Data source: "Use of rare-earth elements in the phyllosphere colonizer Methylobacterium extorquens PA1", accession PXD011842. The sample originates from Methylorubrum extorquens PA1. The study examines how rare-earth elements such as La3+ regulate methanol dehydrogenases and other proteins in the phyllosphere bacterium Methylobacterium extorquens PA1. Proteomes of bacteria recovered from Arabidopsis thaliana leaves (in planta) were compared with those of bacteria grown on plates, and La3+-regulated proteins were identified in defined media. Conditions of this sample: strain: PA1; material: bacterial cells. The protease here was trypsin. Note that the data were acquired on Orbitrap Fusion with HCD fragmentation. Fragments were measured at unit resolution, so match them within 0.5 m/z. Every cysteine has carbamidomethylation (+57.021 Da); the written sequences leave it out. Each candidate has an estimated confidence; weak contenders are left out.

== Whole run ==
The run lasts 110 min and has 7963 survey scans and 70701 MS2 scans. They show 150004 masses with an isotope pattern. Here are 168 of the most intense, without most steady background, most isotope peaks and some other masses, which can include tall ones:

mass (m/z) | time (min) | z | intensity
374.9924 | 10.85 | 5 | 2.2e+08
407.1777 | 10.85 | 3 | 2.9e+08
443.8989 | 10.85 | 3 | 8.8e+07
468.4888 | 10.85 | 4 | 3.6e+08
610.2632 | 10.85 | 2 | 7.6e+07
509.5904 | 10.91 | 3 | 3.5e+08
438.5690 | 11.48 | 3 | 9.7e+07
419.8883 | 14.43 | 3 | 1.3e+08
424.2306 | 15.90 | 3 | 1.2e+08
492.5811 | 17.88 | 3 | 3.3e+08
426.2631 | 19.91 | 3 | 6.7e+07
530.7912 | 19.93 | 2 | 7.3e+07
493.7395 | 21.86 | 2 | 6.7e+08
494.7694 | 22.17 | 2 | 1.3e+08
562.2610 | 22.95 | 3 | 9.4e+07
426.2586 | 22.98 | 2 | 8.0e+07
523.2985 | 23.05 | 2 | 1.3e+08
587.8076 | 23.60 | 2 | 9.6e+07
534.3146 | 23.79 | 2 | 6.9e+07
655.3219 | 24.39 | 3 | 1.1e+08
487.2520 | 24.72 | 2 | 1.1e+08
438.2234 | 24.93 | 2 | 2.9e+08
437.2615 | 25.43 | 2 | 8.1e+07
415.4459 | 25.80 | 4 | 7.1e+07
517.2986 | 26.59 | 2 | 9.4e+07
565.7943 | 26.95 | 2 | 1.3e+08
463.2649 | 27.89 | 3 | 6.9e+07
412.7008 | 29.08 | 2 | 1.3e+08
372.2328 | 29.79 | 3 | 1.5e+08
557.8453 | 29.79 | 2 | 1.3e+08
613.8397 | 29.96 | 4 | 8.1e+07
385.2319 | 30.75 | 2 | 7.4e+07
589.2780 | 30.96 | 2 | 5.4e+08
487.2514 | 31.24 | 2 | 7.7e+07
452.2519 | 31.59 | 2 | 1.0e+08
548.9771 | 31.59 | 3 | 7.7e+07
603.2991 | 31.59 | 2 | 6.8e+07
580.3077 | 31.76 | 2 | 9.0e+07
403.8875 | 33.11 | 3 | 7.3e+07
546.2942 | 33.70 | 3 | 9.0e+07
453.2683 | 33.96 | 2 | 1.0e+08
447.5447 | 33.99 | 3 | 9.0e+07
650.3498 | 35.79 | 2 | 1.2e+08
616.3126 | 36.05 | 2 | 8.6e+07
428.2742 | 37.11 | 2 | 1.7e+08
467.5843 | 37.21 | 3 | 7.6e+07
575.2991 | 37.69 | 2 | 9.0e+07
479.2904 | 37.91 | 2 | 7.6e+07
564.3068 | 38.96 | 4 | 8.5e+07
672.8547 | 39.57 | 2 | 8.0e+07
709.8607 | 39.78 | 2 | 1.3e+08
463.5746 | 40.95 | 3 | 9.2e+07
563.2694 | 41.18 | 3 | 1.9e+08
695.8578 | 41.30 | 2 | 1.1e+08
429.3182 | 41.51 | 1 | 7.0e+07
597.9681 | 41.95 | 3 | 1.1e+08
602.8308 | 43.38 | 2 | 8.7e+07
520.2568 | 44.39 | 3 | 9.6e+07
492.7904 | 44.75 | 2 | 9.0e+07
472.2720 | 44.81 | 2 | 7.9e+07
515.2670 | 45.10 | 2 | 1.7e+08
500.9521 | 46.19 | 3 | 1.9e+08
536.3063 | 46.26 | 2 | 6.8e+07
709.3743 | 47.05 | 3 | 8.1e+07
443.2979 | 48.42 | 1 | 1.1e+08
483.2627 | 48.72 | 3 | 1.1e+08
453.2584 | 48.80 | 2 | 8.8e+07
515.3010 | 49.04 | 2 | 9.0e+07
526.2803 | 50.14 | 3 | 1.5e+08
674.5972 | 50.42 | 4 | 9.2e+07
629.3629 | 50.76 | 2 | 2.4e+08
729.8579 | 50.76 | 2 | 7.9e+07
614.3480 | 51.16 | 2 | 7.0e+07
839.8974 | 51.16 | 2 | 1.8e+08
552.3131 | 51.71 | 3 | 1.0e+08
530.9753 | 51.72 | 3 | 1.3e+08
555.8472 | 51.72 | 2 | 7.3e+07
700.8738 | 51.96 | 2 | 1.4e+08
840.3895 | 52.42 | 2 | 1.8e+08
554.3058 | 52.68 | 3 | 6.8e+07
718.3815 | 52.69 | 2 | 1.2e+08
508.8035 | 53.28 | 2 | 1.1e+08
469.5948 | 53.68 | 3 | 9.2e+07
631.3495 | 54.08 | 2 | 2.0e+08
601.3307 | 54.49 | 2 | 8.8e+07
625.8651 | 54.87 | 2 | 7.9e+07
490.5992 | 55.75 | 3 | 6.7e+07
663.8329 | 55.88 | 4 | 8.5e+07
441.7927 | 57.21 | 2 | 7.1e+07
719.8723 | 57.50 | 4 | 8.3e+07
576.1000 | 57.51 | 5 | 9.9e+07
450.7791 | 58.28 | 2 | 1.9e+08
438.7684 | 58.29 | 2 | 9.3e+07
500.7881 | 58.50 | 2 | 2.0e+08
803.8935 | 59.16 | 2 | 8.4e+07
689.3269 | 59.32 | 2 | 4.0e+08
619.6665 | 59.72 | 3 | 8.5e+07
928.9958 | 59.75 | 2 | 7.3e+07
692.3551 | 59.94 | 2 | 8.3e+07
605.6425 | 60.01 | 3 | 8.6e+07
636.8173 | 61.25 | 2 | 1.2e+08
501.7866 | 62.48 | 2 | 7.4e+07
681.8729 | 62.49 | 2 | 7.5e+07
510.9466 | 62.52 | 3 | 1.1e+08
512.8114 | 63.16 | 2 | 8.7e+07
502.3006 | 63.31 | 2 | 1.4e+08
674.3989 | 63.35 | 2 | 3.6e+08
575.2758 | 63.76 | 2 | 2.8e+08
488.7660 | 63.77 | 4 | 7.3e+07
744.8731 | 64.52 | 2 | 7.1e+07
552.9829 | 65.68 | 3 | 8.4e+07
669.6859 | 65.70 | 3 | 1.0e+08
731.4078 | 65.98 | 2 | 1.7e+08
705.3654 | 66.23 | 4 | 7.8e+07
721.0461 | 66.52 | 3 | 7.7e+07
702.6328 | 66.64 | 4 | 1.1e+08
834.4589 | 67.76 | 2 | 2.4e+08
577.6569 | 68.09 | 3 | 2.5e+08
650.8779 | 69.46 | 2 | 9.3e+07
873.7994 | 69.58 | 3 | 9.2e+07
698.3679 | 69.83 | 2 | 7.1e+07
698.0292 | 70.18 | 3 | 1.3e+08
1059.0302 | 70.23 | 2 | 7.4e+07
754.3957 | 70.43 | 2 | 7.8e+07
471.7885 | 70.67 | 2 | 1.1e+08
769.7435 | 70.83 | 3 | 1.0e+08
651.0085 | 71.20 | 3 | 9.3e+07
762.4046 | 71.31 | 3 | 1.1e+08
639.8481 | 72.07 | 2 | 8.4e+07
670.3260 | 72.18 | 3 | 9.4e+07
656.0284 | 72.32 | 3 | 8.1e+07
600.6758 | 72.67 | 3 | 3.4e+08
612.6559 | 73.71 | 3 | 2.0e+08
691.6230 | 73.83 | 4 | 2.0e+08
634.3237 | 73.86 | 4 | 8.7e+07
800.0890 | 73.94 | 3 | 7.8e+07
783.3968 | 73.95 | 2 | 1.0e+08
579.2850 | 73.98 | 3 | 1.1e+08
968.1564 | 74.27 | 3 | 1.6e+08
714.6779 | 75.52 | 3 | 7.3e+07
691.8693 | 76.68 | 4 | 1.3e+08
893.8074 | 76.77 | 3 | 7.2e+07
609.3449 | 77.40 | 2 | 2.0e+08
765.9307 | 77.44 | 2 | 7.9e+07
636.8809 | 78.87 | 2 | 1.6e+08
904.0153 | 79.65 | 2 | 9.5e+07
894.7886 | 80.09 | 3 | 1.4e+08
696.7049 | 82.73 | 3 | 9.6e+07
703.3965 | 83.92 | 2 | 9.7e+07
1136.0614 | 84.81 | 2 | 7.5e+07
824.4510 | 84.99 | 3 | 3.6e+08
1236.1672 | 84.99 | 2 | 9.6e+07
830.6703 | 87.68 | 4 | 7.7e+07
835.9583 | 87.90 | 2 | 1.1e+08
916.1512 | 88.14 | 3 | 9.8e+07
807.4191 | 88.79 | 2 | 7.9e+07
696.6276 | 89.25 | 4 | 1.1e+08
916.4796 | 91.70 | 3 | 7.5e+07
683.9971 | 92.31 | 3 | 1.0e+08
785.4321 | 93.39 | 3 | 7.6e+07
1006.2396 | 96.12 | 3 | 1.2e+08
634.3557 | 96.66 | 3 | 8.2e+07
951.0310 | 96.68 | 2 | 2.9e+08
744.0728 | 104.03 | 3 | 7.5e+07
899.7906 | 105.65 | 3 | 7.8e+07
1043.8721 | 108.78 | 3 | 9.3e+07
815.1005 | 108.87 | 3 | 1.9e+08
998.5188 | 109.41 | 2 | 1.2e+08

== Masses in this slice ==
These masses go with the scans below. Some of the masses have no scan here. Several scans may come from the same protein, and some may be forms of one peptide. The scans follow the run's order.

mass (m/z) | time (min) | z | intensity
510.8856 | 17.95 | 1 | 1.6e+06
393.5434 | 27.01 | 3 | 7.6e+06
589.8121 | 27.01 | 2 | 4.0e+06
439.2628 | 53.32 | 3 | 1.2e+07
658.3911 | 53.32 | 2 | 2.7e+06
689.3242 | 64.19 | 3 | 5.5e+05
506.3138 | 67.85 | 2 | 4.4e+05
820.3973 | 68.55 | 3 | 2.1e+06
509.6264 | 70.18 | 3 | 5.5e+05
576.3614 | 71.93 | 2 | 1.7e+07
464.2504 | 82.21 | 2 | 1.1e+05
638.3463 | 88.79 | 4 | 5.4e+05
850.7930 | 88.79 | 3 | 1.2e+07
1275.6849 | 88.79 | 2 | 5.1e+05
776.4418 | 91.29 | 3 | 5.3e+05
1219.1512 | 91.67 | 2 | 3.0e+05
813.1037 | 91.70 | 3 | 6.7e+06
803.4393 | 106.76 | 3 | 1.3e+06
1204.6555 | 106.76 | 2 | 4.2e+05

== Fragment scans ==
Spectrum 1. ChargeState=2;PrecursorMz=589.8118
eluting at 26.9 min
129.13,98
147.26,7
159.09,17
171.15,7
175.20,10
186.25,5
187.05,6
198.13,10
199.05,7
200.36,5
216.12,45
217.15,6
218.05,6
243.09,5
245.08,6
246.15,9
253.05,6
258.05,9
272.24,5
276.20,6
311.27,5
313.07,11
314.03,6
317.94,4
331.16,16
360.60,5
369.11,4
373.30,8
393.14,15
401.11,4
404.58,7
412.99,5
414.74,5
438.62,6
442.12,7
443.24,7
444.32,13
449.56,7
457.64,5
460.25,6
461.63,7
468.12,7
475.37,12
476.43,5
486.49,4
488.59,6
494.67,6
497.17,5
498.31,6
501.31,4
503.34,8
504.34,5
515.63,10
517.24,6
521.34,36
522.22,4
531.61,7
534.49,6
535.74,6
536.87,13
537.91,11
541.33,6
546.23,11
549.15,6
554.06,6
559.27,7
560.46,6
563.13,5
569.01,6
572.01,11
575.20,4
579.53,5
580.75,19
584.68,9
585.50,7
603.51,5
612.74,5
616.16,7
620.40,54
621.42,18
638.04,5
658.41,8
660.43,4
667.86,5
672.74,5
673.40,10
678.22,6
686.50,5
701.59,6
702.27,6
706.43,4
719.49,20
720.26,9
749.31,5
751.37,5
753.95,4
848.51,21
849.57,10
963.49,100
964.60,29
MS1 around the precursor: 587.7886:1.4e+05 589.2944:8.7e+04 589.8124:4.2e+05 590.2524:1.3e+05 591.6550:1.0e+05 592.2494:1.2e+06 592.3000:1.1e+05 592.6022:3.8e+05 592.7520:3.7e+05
Identified fragments:
ion	m/z
y1 +R	175.20
y2 +A	246.15
y3 +F	393.14
y4 +Q	521.34
y5 +V	620.40
y6 +V	719.49
y7 +E	848.51
y8 +D	963.49
b2 +SK	216.12
b3 +D	331.16
b4 +E	460.25
b5 +V	559.27
b6 +V	658.41
y4-H2O	503.34
b2-H2O	198.13
b3-H2O	313.07
b5-H2O	541.33
prec-H2O^2	580.75
y4 13C	522.22
y5 13C	621.42
y7 13C	849.57
y8 13C	964.60
Candidate sequences:
1) SKDEVVQFAR	0.99
From: Succinate--CoA ligase [ADP-forming] subunit beta (sucC, A0A1S1P7B2, Methylorubrum extorquens)

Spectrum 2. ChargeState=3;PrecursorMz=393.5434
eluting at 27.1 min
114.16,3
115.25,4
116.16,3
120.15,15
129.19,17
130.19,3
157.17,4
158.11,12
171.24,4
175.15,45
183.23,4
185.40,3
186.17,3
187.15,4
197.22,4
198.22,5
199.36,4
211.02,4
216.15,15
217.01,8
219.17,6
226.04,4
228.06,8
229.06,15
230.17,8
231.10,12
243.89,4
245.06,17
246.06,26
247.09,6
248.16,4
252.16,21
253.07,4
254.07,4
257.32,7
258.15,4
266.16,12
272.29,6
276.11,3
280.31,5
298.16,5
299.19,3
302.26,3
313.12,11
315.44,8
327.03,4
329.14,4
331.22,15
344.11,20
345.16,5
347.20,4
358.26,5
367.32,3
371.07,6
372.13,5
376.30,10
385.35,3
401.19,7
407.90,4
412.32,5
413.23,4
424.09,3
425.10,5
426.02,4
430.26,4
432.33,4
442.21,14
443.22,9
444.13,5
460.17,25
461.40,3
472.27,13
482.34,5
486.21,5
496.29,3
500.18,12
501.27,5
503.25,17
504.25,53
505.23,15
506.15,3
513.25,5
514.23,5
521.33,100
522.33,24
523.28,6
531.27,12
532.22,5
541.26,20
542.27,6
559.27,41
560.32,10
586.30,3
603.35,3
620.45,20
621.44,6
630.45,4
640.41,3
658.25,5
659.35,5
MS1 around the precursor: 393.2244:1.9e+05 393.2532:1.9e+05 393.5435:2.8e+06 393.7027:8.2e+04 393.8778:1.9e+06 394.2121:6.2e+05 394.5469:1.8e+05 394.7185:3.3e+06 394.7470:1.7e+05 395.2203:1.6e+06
The same neutral mass as scan 1, at another charge and at about the same time. Shared peaks include scan 1's b2, b3, b4, b5, y1, y2, y4 and y5.
Identified fragments:
ion	m/z
y1 +R	175.15
y2 +A	246.06
y4 +QF	521.33
y5 +V	620.45
b2 +SK	216.15
b3 +D	331.22
b4 +E	460.17
b5 +V	559.27
y1-NH3	158.11
y4-NH3	504.25
b3-H2O	313.12
b4-H2O	442.21
b5-H2O	541.26
y4-H2O or b9^2	503.25
imm F	120.15
y4-NH3 13C	505.23
y4 13C	522.33
b5 13C	560.32
y5 13C	621.44
Candidate sequences:
1) SKDEVVQFAR	0.99
From: Succinate--CoA ligase [ADP-forming] subunit beta (sucC, A0A1S1P7B2, Methylorubrum extorquens)

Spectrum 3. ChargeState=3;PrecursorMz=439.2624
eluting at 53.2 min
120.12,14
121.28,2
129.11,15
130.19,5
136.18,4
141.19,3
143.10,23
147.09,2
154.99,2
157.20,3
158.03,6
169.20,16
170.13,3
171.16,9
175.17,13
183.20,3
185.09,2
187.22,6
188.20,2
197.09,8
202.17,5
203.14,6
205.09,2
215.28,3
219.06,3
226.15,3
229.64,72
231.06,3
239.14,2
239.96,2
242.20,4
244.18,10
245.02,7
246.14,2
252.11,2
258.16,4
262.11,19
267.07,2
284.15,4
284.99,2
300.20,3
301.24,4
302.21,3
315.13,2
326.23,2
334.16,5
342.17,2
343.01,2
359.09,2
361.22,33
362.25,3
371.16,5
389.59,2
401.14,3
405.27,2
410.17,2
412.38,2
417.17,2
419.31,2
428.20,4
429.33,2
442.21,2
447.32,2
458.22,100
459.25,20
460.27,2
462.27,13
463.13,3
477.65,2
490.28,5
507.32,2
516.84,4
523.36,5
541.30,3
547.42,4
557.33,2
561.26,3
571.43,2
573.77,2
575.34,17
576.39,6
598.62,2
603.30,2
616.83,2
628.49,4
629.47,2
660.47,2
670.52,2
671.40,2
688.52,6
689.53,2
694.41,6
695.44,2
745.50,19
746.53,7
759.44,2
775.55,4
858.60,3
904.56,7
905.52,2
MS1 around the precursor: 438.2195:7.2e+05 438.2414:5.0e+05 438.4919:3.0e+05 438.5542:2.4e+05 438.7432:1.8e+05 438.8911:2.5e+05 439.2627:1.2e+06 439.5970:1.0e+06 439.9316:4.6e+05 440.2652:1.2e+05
Identified fragments:
ion	m/z
y1 +R	175.17
y2 +S	262.11
y3 +V	361.22
y4 +P	458.22
y4^2	229.64
y6 +GL	628.49
y7 +F	775.55
y8 +E	904.56
y9^2 +K	516.84
b2 +AV	171.16
b3 +L	284.15
b4 +K	412.38
b5 +E	541.30
b6 +F	688.52
b7 +G	745.50
b8 +L	858.60
y2-H2O	244.18
b5-H2O	523.36
imm F	120.12
y3 13C	362.25
y4 13C	459.25
b6 13C	689.53
b7 13C	746.53
y8 13C	905.52
Candidate sequences:
1) AVLKEFGLPVSR	0.99
From: Succinate--CoA ligase [ADP-forming] subunit beta (sucC, A0A1S1P7B2, Methylorubrum extorquens)

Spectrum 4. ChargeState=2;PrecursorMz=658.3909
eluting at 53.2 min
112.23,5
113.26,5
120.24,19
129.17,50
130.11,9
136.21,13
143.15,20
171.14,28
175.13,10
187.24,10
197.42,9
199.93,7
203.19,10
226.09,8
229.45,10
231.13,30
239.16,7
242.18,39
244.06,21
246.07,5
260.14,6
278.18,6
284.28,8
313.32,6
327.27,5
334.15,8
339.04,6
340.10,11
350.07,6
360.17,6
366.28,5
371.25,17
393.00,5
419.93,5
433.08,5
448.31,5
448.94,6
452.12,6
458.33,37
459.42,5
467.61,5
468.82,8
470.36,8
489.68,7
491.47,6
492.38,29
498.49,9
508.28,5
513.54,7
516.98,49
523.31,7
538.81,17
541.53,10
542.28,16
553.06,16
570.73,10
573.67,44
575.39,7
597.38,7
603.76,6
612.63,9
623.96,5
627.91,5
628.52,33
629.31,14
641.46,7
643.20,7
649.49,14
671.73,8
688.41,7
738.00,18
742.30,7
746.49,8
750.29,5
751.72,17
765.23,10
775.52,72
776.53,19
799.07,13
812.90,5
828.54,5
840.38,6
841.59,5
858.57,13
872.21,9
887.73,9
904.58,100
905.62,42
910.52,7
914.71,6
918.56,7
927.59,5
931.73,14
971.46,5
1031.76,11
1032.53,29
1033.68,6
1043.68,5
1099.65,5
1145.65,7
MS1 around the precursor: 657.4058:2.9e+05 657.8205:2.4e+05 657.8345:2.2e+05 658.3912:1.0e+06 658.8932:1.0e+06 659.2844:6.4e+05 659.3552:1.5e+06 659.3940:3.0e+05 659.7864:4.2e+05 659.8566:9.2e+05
The same neutral mass as scan 3, at another charge and at about the same time. Recurring here: scan 3's b6, b8, y1, y4, y6, y7, y8 and y9^2.
Identified fragments:
ion	m/z
y1 +R	175.13
y4 +PVS	458.33
y6 +GL	628.52
y7 +F	775.52
y8 +E	904.58
y9 +K	1032.53
y9^2	516.98
y10 +L	1145.65
y10^2	573.67
b2 +AV	171.14
b3 +L	284.28
b5 +KE	541.53
b6 +F	688.41
b8 +GL	858.57
b5-H2O	523.31
a2	143.15
a9	927.59
prec-H2O^2	649.49
imm F	120.24
y4 13C	459.42
y7 13C	776.53
y8 13C	905.62
y9 13C	1033.68
Candidate sequences:
1) AVLKEFGLPVSR	0.99
From: Succinate--CoA ligase [ADP-forming] subunit beta (sucC, A0A1S1P7B2, Methylorubrum extorquens)

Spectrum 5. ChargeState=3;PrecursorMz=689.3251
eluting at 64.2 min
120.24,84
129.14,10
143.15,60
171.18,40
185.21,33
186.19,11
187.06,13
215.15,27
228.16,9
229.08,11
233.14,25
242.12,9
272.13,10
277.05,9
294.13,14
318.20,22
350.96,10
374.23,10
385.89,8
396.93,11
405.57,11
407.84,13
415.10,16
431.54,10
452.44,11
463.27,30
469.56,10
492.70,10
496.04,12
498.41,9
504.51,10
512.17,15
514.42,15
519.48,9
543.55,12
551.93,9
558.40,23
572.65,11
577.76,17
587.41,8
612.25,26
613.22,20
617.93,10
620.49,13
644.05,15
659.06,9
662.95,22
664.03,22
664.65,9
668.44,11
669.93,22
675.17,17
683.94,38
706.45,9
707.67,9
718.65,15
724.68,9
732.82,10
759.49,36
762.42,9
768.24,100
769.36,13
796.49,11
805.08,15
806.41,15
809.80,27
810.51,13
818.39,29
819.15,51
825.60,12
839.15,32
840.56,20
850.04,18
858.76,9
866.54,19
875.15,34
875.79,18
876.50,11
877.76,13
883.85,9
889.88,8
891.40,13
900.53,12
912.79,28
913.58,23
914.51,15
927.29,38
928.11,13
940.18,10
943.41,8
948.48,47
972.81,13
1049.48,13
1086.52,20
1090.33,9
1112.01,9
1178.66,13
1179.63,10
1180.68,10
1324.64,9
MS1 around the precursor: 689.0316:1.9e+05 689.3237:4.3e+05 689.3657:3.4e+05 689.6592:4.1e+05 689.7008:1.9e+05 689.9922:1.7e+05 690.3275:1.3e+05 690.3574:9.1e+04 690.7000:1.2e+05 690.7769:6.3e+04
Identified fragments:
ion	m/z
y8	1086.52
y10 +TH	1324.64
y10^2	662.95
y12^2 +PL	768.24
y13^2 +T	818.39
y14^2 +I	875.15
y15^2 +F	948.48
b2 +LG	171.18
b3 +F	318.20
y2-NH3	272.13
a2	143.15
y9^2 or b11-H2O^2	612.25
imm F	120.24
Candidate sequences:
1) LGFITPLTHNFCESCNR	0.99
From: GTP 3',8-cyclase (moaA, A0A2N9AQZ0, Methylorubrum extorquens)

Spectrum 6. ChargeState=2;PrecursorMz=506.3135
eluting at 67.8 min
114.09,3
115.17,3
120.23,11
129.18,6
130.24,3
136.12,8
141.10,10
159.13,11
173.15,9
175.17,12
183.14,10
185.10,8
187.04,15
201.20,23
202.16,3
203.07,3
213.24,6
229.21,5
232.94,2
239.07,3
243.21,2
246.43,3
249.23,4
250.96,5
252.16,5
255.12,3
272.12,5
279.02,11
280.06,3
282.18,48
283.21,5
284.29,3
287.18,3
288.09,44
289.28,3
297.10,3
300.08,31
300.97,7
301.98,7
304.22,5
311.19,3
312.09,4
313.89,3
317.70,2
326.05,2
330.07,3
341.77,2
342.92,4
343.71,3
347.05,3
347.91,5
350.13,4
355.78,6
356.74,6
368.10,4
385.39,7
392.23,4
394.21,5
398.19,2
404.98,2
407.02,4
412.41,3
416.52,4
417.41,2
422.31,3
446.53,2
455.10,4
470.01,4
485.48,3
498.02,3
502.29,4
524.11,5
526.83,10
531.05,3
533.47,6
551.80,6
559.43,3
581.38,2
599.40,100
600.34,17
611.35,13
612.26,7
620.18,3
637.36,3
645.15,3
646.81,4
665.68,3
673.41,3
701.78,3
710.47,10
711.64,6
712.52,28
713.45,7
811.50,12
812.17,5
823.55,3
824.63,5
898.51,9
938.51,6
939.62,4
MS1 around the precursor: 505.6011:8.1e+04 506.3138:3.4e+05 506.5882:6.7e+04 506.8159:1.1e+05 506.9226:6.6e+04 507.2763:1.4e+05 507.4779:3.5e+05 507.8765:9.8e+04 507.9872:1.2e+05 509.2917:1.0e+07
Identified fragments:
ion	m/z
y1 +R	175.17
y2 +I	288.09
y4 +VD	502.29
y5 +P	599.40
y6 +L	712.52
y7 +V	811.50
y8 +S	898.51
b2 +LS	201.20
b2-H2O	183.14
b3-H2O	282.18
a2	173.15
b3 or y5^2	300.08
y5 13C	600.34
y6 13C	713.45
Candidate sequences:
1) LSVLPVDIR	0.99
From: Undecaprenyl-phosphate glucose phosphotransferase (KEC54_10490, A0AAX3WMZ3, Methylorubrum extorquens)

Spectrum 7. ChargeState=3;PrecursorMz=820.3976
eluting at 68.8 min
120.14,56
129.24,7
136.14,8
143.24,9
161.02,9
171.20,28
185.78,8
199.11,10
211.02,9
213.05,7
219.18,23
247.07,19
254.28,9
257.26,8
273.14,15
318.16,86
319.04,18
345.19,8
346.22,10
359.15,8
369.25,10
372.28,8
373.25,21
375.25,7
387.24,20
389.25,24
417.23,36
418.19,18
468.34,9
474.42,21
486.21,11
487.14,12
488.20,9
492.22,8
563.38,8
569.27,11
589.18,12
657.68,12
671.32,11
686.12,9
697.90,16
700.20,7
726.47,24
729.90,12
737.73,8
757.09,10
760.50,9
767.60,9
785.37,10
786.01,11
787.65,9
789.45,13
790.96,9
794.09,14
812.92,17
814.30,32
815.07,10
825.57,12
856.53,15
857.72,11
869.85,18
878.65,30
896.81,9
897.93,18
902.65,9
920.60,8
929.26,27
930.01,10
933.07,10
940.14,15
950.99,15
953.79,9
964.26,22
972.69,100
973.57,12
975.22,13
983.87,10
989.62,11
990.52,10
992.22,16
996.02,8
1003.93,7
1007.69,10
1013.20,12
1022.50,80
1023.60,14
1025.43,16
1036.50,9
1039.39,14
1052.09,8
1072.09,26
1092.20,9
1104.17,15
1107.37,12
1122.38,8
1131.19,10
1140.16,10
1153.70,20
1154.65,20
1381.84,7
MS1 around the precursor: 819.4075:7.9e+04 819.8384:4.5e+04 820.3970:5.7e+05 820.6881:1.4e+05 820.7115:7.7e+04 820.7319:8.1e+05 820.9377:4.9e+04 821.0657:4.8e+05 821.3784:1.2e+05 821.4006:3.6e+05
Identified fragments:
ion	m/z
y3 +PEK	373.25
y4 +T	474.42
y5 +D	589.18
y6 +H	726.47
y10	1153.70
y12 +DI	1381.84
y13^2 +M	757.09
y14^2 +G	785.37
y15^2 +G	814.30
y16^2 +E	878.65
y17^2 +T	929.26
y18^2 +S	972.69
y22^3	787.65
b2 +VA	171.20
b3 +F	318.16
b4 +V	417.23
y1-H2O	129.24
a2	143.24
imm F	120.14
Candidate sequences:
1) VAFVVSTEGGMDIEQVAHDTPEK	0.99
From: Succinate--CoA ligase [ADP-forming] subunit beta (sucC, A0A1S1P7B2, Methylorubrum extorquens)

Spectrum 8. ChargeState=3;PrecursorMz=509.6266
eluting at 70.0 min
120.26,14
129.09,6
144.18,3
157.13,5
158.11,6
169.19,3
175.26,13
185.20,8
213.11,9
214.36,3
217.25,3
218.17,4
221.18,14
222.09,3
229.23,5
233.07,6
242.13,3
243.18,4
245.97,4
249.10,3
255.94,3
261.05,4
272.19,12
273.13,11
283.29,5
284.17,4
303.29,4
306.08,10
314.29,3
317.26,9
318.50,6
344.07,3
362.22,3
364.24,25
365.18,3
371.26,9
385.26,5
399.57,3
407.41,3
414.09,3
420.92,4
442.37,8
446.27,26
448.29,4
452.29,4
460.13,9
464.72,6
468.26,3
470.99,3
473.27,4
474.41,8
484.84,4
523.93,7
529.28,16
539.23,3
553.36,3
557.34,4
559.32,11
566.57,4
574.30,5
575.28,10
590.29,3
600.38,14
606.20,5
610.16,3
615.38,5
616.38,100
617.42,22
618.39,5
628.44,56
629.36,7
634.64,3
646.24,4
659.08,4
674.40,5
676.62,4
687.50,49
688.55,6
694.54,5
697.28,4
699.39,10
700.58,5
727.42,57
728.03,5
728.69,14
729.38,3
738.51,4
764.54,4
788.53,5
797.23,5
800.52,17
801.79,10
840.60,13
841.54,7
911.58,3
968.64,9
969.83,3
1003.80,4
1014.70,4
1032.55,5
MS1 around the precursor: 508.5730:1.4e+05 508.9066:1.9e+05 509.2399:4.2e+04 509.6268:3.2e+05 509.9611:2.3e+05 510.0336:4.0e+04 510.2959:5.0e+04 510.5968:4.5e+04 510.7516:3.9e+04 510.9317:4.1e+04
Identified fragments:
ion	m/z
y1 +R	175.26
y3 +AA	317.26
y4 +E	446.27
y5 +I	559.32
y6 +G	616.38
y7 +A	687.50
y8 +L	800.52
b4	442.37
b5 +S	529.28
b6 +V	628.44
b7 +V	727.42
b7^2	364.24
b8 +L	840.60
b9 +A	911.58
b10 +G	968.64
b10^2	484.84
y1-H2O	157.13
y1-NH3	158.11
y2-NH3	229.23
y6 13C	617.42
b6 13C	629.36
y7 13C	688.55
b8 13C	841.54
b10 13C	969.83
Candidate sequences:
1) RGDLSVVLAGIEAAR	0.99
From: GTP 3',8-cyclase (moaA, A0A2N9AQZ0, Methylorubrum extorquens)

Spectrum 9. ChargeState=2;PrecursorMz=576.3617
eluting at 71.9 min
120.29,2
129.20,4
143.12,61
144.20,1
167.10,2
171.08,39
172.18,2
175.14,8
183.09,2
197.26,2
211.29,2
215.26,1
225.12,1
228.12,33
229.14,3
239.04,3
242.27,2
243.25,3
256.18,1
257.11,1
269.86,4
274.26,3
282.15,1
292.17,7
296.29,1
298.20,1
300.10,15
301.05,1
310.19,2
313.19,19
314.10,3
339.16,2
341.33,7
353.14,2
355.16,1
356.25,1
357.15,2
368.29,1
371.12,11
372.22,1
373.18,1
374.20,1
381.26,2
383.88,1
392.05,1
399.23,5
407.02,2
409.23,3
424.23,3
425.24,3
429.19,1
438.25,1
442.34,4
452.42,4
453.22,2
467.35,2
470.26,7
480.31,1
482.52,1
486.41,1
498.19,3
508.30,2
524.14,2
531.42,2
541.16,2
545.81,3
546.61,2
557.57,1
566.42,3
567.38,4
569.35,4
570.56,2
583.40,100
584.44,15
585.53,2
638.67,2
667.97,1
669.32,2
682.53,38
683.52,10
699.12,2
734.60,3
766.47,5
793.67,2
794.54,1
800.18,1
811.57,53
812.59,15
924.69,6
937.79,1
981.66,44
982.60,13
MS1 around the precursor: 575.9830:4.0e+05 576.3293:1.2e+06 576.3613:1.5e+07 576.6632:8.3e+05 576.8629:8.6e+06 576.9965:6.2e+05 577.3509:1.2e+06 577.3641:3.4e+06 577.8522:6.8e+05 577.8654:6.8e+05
Identified fragments:
ion	m/z
y1 +R	175.14
y2 +V	274.26
y5 +PLV	583.40
y6 +V	682.53
y7 +E	811.57
y8 +L	924.69
y9 +G	981.66
b2 +AV	171.08
b3 +G	228.12
b4 +L	341.33
b5 +E	470.26
b6 +V	569.35
y5-NH3	566.42
b5-H2O	452.42
a2	143.12
a4	313.19
prec-H2O^2	567.38
y5 13C	584.44
y6 13C	683.52
y7 13C	812.59
y9 13C	982.60
Candidate sequences:
1) AVGLEVPLVVR	0.99
From: Succinate--CoA ligase [ADP-forming] subunit beta (sucC, A0A1S1P7B2, Methylorubrum extorquens)

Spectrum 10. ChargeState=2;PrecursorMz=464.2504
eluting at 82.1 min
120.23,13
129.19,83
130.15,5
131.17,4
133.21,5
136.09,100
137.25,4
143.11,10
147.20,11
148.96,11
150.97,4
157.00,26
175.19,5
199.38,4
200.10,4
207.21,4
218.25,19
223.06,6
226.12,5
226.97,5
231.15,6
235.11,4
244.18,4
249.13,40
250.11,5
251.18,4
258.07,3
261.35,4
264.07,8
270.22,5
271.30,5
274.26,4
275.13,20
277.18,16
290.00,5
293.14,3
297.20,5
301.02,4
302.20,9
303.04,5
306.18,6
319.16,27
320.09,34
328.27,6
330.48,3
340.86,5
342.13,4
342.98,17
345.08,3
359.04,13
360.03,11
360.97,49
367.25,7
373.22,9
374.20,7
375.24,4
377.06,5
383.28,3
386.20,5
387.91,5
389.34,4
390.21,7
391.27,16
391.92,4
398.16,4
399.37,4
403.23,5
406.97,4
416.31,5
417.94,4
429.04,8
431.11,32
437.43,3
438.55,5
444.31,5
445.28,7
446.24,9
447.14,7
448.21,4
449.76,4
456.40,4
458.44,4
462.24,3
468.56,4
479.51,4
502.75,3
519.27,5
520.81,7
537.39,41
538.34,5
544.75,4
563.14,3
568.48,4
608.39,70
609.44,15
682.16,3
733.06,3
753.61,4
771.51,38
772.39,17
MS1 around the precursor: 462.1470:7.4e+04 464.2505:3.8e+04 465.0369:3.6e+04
Identified fragments:
ion	m/z
y1 +K	147.20
y2 +A	218.25
y3 +T	319.16
y5 +AF	537.39
y6 +A	608.39
y7 +Y	771.51
b2 +[+43.0058]-LY	320.09
b3 +A	391.27
b4 +A	462.24
b3-H2O	373.22
b4-H2O	444.31
a1	129.19
b2-H2O or y3-NH3	302.20
imm F	120.23
imm Y	136.09
y5 13C	538.34
y7 13C	772.39
Candidate sequences:
1) [+43.0058]-LYAAFTAK	0.80
From: Succinate--CoA ligase [ADP-forming] subunit beta (sucC, A0A1S1P7B2, Methylorubrum extorquens), if the peptide is right

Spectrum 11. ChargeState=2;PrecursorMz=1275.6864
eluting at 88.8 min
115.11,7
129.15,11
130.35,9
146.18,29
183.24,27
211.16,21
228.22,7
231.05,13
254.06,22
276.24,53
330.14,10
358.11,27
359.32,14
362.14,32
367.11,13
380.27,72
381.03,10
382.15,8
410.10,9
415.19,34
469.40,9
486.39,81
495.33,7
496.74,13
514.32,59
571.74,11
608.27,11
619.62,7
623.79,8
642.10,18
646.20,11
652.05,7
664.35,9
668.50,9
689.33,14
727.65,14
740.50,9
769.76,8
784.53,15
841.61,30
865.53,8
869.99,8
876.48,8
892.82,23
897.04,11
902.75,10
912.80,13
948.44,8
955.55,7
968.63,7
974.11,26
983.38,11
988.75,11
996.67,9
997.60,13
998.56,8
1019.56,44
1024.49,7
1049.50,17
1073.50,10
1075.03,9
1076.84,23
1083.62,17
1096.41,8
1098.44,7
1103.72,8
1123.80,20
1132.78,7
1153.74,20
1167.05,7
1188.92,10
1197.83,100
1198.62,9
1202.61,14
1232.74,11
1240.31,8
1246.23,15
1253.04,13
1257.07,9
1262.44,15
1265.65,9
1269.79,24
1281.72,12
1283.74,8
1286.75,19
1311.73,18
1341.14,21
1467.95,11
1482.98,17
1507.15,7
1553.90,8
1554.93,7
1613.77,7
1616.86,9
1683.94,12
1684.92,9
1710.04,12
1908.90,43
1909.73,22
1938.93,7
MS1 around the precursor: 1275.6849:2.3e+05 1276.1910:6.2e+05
Identified fragments:
ion	m/z
y6	727.65
y7 +G	784.53
y8 +G	841.61
y10 +EL	1083.62
y12 +AD	1269.79
y15 +AAA	1482.98
y16 +A	1553.90
y19 +PEE	1908.90
y23^2	1197.83
b3 +GVP	254.06
b4 +I	367.11
b5 +F	514.32
b9	997.60
b13	1281.72
b15 +AD	1467.95
b17 +EL	1710.04
b22^2	1103.72
y2-H2O	228.22
a5	486.39
a2 or y1-H2O	129.15
b9 13C	998.56
y16 13C	1554.93
y19 13C	1909.73
Candidate sequences:
1) GVPIFKPEEAAAAADELGGPVWVVK	0.99
From: Succinate--CoA ligase [ADP-forming] subunit beta (sucC, A0A1S1P7B2, Methylorubrum extorquens)

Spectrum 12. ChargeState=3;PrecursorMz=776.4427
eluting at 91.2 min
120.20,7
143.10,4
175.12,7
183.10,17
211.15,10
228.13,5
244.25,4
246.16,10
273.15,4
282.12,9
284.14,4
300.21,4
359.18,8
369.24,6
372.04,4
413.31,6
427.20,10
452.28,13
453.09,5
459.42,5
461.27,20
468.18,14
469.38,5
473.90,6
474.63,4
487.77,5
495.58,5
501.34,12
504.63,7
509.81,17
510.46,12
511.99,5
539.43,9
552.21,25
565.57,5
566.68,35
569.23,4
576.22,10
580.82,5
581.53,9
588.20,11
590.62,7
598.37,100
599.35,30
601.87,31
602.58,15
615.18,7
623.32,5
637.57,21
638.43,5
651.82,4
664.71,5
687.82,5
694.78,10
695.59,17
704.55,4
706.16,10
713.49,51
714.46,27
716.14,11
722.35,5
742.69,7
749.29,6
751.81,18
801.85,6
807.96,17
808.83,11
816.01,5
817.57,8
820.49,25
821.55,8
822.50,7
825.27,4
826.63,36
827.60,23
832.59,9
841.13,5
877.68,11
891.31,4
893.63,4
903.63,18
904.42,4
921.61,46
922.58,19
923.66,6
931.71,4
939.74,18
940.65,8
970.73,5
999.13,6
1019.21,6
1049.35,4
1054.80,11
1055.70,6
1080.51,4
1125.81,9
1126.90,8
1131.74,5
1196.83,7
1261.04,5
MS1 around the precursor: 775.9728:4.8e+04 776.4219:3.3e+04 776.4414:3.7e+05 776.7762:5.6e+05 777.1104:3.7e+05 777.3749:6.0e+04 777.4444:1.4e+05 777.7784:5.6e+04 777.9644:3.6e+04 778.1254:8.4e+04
Identified fragments:
ion	m/z
y1 +R	175.12
y2 +A	246.16
y3 +L	359.18
y5 +AA	501.34
y6 +P	598.37
y7 +D	713.49
y8 +L	826.63
y9 +L	939.74
y10 +D	1054.80
y11 +A	1125.81
y12 +A	1196.83
y17^2	832.59
b8	820.49
b9 +T	921.61
b9^2	461.27
b10^2 +P	509.81
b11 +I	1131.74
b11^2	566.68
b12^2 +A	601.87
b13^2 +A	637.57
b15^2 +DL	751.81
b16^2 +L	807.96
y4-NH3	413.31
b9-H2O	903.63
a4 or b9-H2O^2	452.28
y6 13C	599.35
y7 13C	714.46
b8 13C	821.55
y8 13C	827.60
b9 13C	922.58
y9 13C	940.65
y10 13C	1055.70
y11 13C	1126.90
Candidate sequences:
1) RPPEIAGVTPIAADLLDPAALAR	0.99
From: SDR family oxidoreductase (KEC54_22295, A0AAX3WGC9, Methylorubrum extorquens)

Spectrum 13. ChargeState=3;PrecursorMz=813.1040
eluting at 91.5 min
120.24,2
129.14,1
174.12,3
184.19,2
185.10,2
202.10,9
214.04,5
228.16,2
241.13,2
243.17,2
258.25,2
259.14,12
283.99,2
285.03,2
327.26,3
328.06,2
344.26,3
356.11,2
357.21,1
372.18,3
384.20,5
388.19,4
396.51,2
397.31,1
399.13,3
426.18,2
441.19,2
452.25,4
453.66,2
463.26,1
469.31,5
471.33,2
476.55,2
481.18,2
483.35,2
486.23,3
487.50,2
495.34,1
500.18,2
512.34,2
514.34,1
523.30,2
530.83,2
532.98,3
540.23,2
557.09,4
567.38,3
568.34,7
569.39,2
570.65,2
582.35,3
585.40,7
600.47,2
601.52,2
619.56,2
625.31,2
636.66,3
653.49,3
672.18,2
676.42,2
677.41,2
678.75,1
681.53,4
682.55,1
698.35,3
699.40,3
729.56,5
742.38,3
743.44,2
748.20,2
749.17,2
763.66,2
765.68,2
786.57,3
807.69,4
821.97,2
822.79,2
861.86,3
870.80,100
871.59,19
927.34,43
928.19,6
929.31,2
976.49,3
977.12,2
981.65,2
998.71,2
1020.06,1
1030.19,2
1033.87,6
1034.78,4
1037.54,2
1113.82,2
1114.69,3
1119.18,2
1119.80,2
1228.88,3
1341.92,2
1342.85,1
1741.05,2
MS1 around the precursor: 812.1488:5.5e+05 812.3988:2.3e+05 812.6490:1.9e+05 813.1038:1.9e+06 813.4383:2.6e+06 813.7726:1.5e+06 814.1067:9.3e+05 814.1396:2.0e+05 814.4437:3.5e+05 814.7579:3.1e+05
Identified fragments:
ion	m/z
y4	388.19
y12	1228.88
y15^2 +DDL	786.57
y16^2 +A	821.97
y17^2 +P	870.80
y18^2 +I	927.34
y20^2 +NV	1033.87
b2 +NS	202.10
b3 +G	259.14
b4 +L	372.18
b5 +N	486.23
b6 +V	585.40
b7 +I	698.35
y2-H2O	228.16
y6-H2O	582.35
b2-H2O	184.19
b3-H2O	241.13
b6-H2O	567.38
b6-NH3	568.34
a2	174.12
b6-NH3 13C	569.39
Candidate sequences:
1) NSGLNVIPADDLDDAAQKIVAAVK	0.99
From: Succinate--CoA ligase [ADP-forming] subunit beta (sucC, A0A1S1P7B2, Methylorubrum extorquens)

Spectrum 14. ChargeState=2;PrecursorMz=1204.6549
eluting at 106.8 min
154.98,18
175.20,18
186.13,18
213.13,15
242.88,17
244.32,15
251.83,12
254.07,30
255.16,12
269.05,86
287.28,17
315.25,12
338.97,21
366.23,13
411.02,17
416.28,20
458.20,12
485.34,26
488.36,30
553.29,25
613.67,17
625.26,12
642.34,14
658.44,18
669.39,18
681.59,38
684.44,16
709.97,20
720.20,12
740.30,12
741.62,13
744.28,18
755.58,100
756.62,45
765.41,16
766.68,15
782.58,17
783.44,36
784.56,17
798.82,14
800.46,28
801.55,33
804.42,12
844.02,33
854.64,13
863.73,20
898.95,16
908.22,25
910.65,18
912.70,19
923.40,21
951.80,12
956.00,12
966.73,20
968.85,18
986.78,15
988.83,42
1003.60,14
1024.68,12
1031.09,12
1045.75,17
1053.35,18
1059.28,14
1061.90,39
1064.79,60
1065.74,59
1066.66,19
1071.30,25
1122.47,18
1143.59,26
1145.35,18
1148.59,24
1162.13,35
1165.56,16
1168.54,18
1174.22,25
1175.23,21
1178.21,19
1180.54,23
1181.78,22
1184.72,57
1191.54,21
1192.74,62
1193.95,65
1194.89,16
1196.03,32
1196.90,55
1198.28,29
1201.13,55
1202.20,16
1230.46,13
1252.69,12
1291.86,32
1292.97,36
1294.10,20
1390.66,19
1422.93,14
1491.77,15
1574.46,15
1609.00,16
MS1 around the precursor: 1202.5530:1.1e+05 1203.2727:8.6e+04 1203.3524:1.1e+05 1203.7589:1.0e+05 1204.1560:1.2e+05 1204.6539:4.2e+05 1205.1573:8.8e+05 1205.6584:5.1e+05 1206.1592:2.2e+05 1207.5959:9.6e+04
Identified fragments:
ion	m/z
y1 +R	175.20
y4 +LEA	488.36
y6 +AV	658.44
y7 +P	755.58
y8 +V	854.64
y10 +PI	1064.79
y11 +Q	1192.74
y12 +V	1291.86
y13 +M	1422.93
y15 +GE	1609.00
y20^2	1061.90
b2 +NA	186.13
b3 +T	287.28
b8	800.46
b4-H2O	416.28
b7-H2O	669.39
b8-H2O	782.58
b8-NH3	783.44
prec-H2O^2	1196.03
y7 13C	756.62
b8-NH3 13C	784.56
Candidate sequences:
1) NATFPGVIGEMVQPIVPAVLEAR	0.99
From: Carbonic anhydrase (BK022_17445, A0A1S1NY64, Methylorubrum extorquens)

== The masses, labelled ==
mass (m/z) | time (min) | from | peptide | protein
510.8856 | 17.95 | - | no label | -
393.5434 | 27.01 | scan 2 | SKDEVVQFAR | sucC
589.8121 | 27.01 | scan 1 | SKDEVVQFAR | sucC
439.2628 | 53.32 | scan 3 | AVLKEFGLPVSR | sucC
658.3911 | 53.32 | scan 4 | AVLKEFGLPVSR | sucC
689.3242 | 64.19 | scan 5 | LGFITPLTHNFCESCNR | moaA
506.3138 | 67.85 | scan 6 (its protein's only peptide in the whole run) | LSVLPVDIR | Undecaprenyl-phosphate glucose phosphotransferase (A0AAX3WMZ3) (rests on one peptide)
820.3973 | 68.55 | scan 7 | VAFVVSTEGGMDIEQVAHDTPEK | sucC
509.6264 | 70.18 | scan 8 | RGDLSVVLAGIEAAR | moaA
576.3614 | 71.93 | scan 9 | AVGLEVPLVVR | sucC
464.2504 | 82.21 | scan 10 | [+43.0058]-LYAAFTAK (uncertain) | sucC, if the peptide is right
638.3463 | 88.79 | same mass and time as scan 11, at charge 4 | GVPIFKPEEAAAAADELGGPVWVVK | sucC
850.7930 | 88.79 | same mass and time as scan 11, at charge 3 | GVPIFKPEEAAAAADELGGPVWVVK | sucC
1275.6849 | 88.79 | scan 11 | GVPIFKPEEAAAAADELGGPVWVVK | sucC
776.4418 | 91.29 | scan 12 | RPPEIAGVTPIAADLLDPAALAR | SDR family oxidoreductase (A0AAX3WGC9)
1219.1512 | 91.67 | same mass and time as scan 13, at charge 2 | NSGLNVIPADDLDDAAQKIVAAVK | sucC
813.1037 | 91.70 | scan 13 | NSGLNVIPADDLDDAAQKIVAAVK | sucC
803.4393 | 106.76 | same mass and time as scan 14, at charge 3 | NATFPGVIGEMVQPIVPAVLEAR | Carbonic anhydrase (A0A1S1NY64)
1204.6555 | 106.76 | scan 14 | NATFPGVIGEMVQPIVPAVLEAR | Carbonic anhydrase (A0A1S1NY64)

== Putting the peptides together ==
- Scans 1, 2, 3, 4, 7, 9, 11 and 13: 6 peptides of Succinate--CoA ligase [ADP-forming] subunit beta (sucC, A0A1S1P7B2, Methylorubrum extorquens). These scans cover residues 10-46, 75-84, 131-153, 348-358 and 373-396 of its 398 residues. Scan 10 may belong here too.
- Scans 5 and 8: 2 peptides of GTP 3',8-cyclase (moaA, A0A2N9AQZ0, Methylorubrum extorquens). These scans cover residues 172-186 and 279-295 of its 365 residues.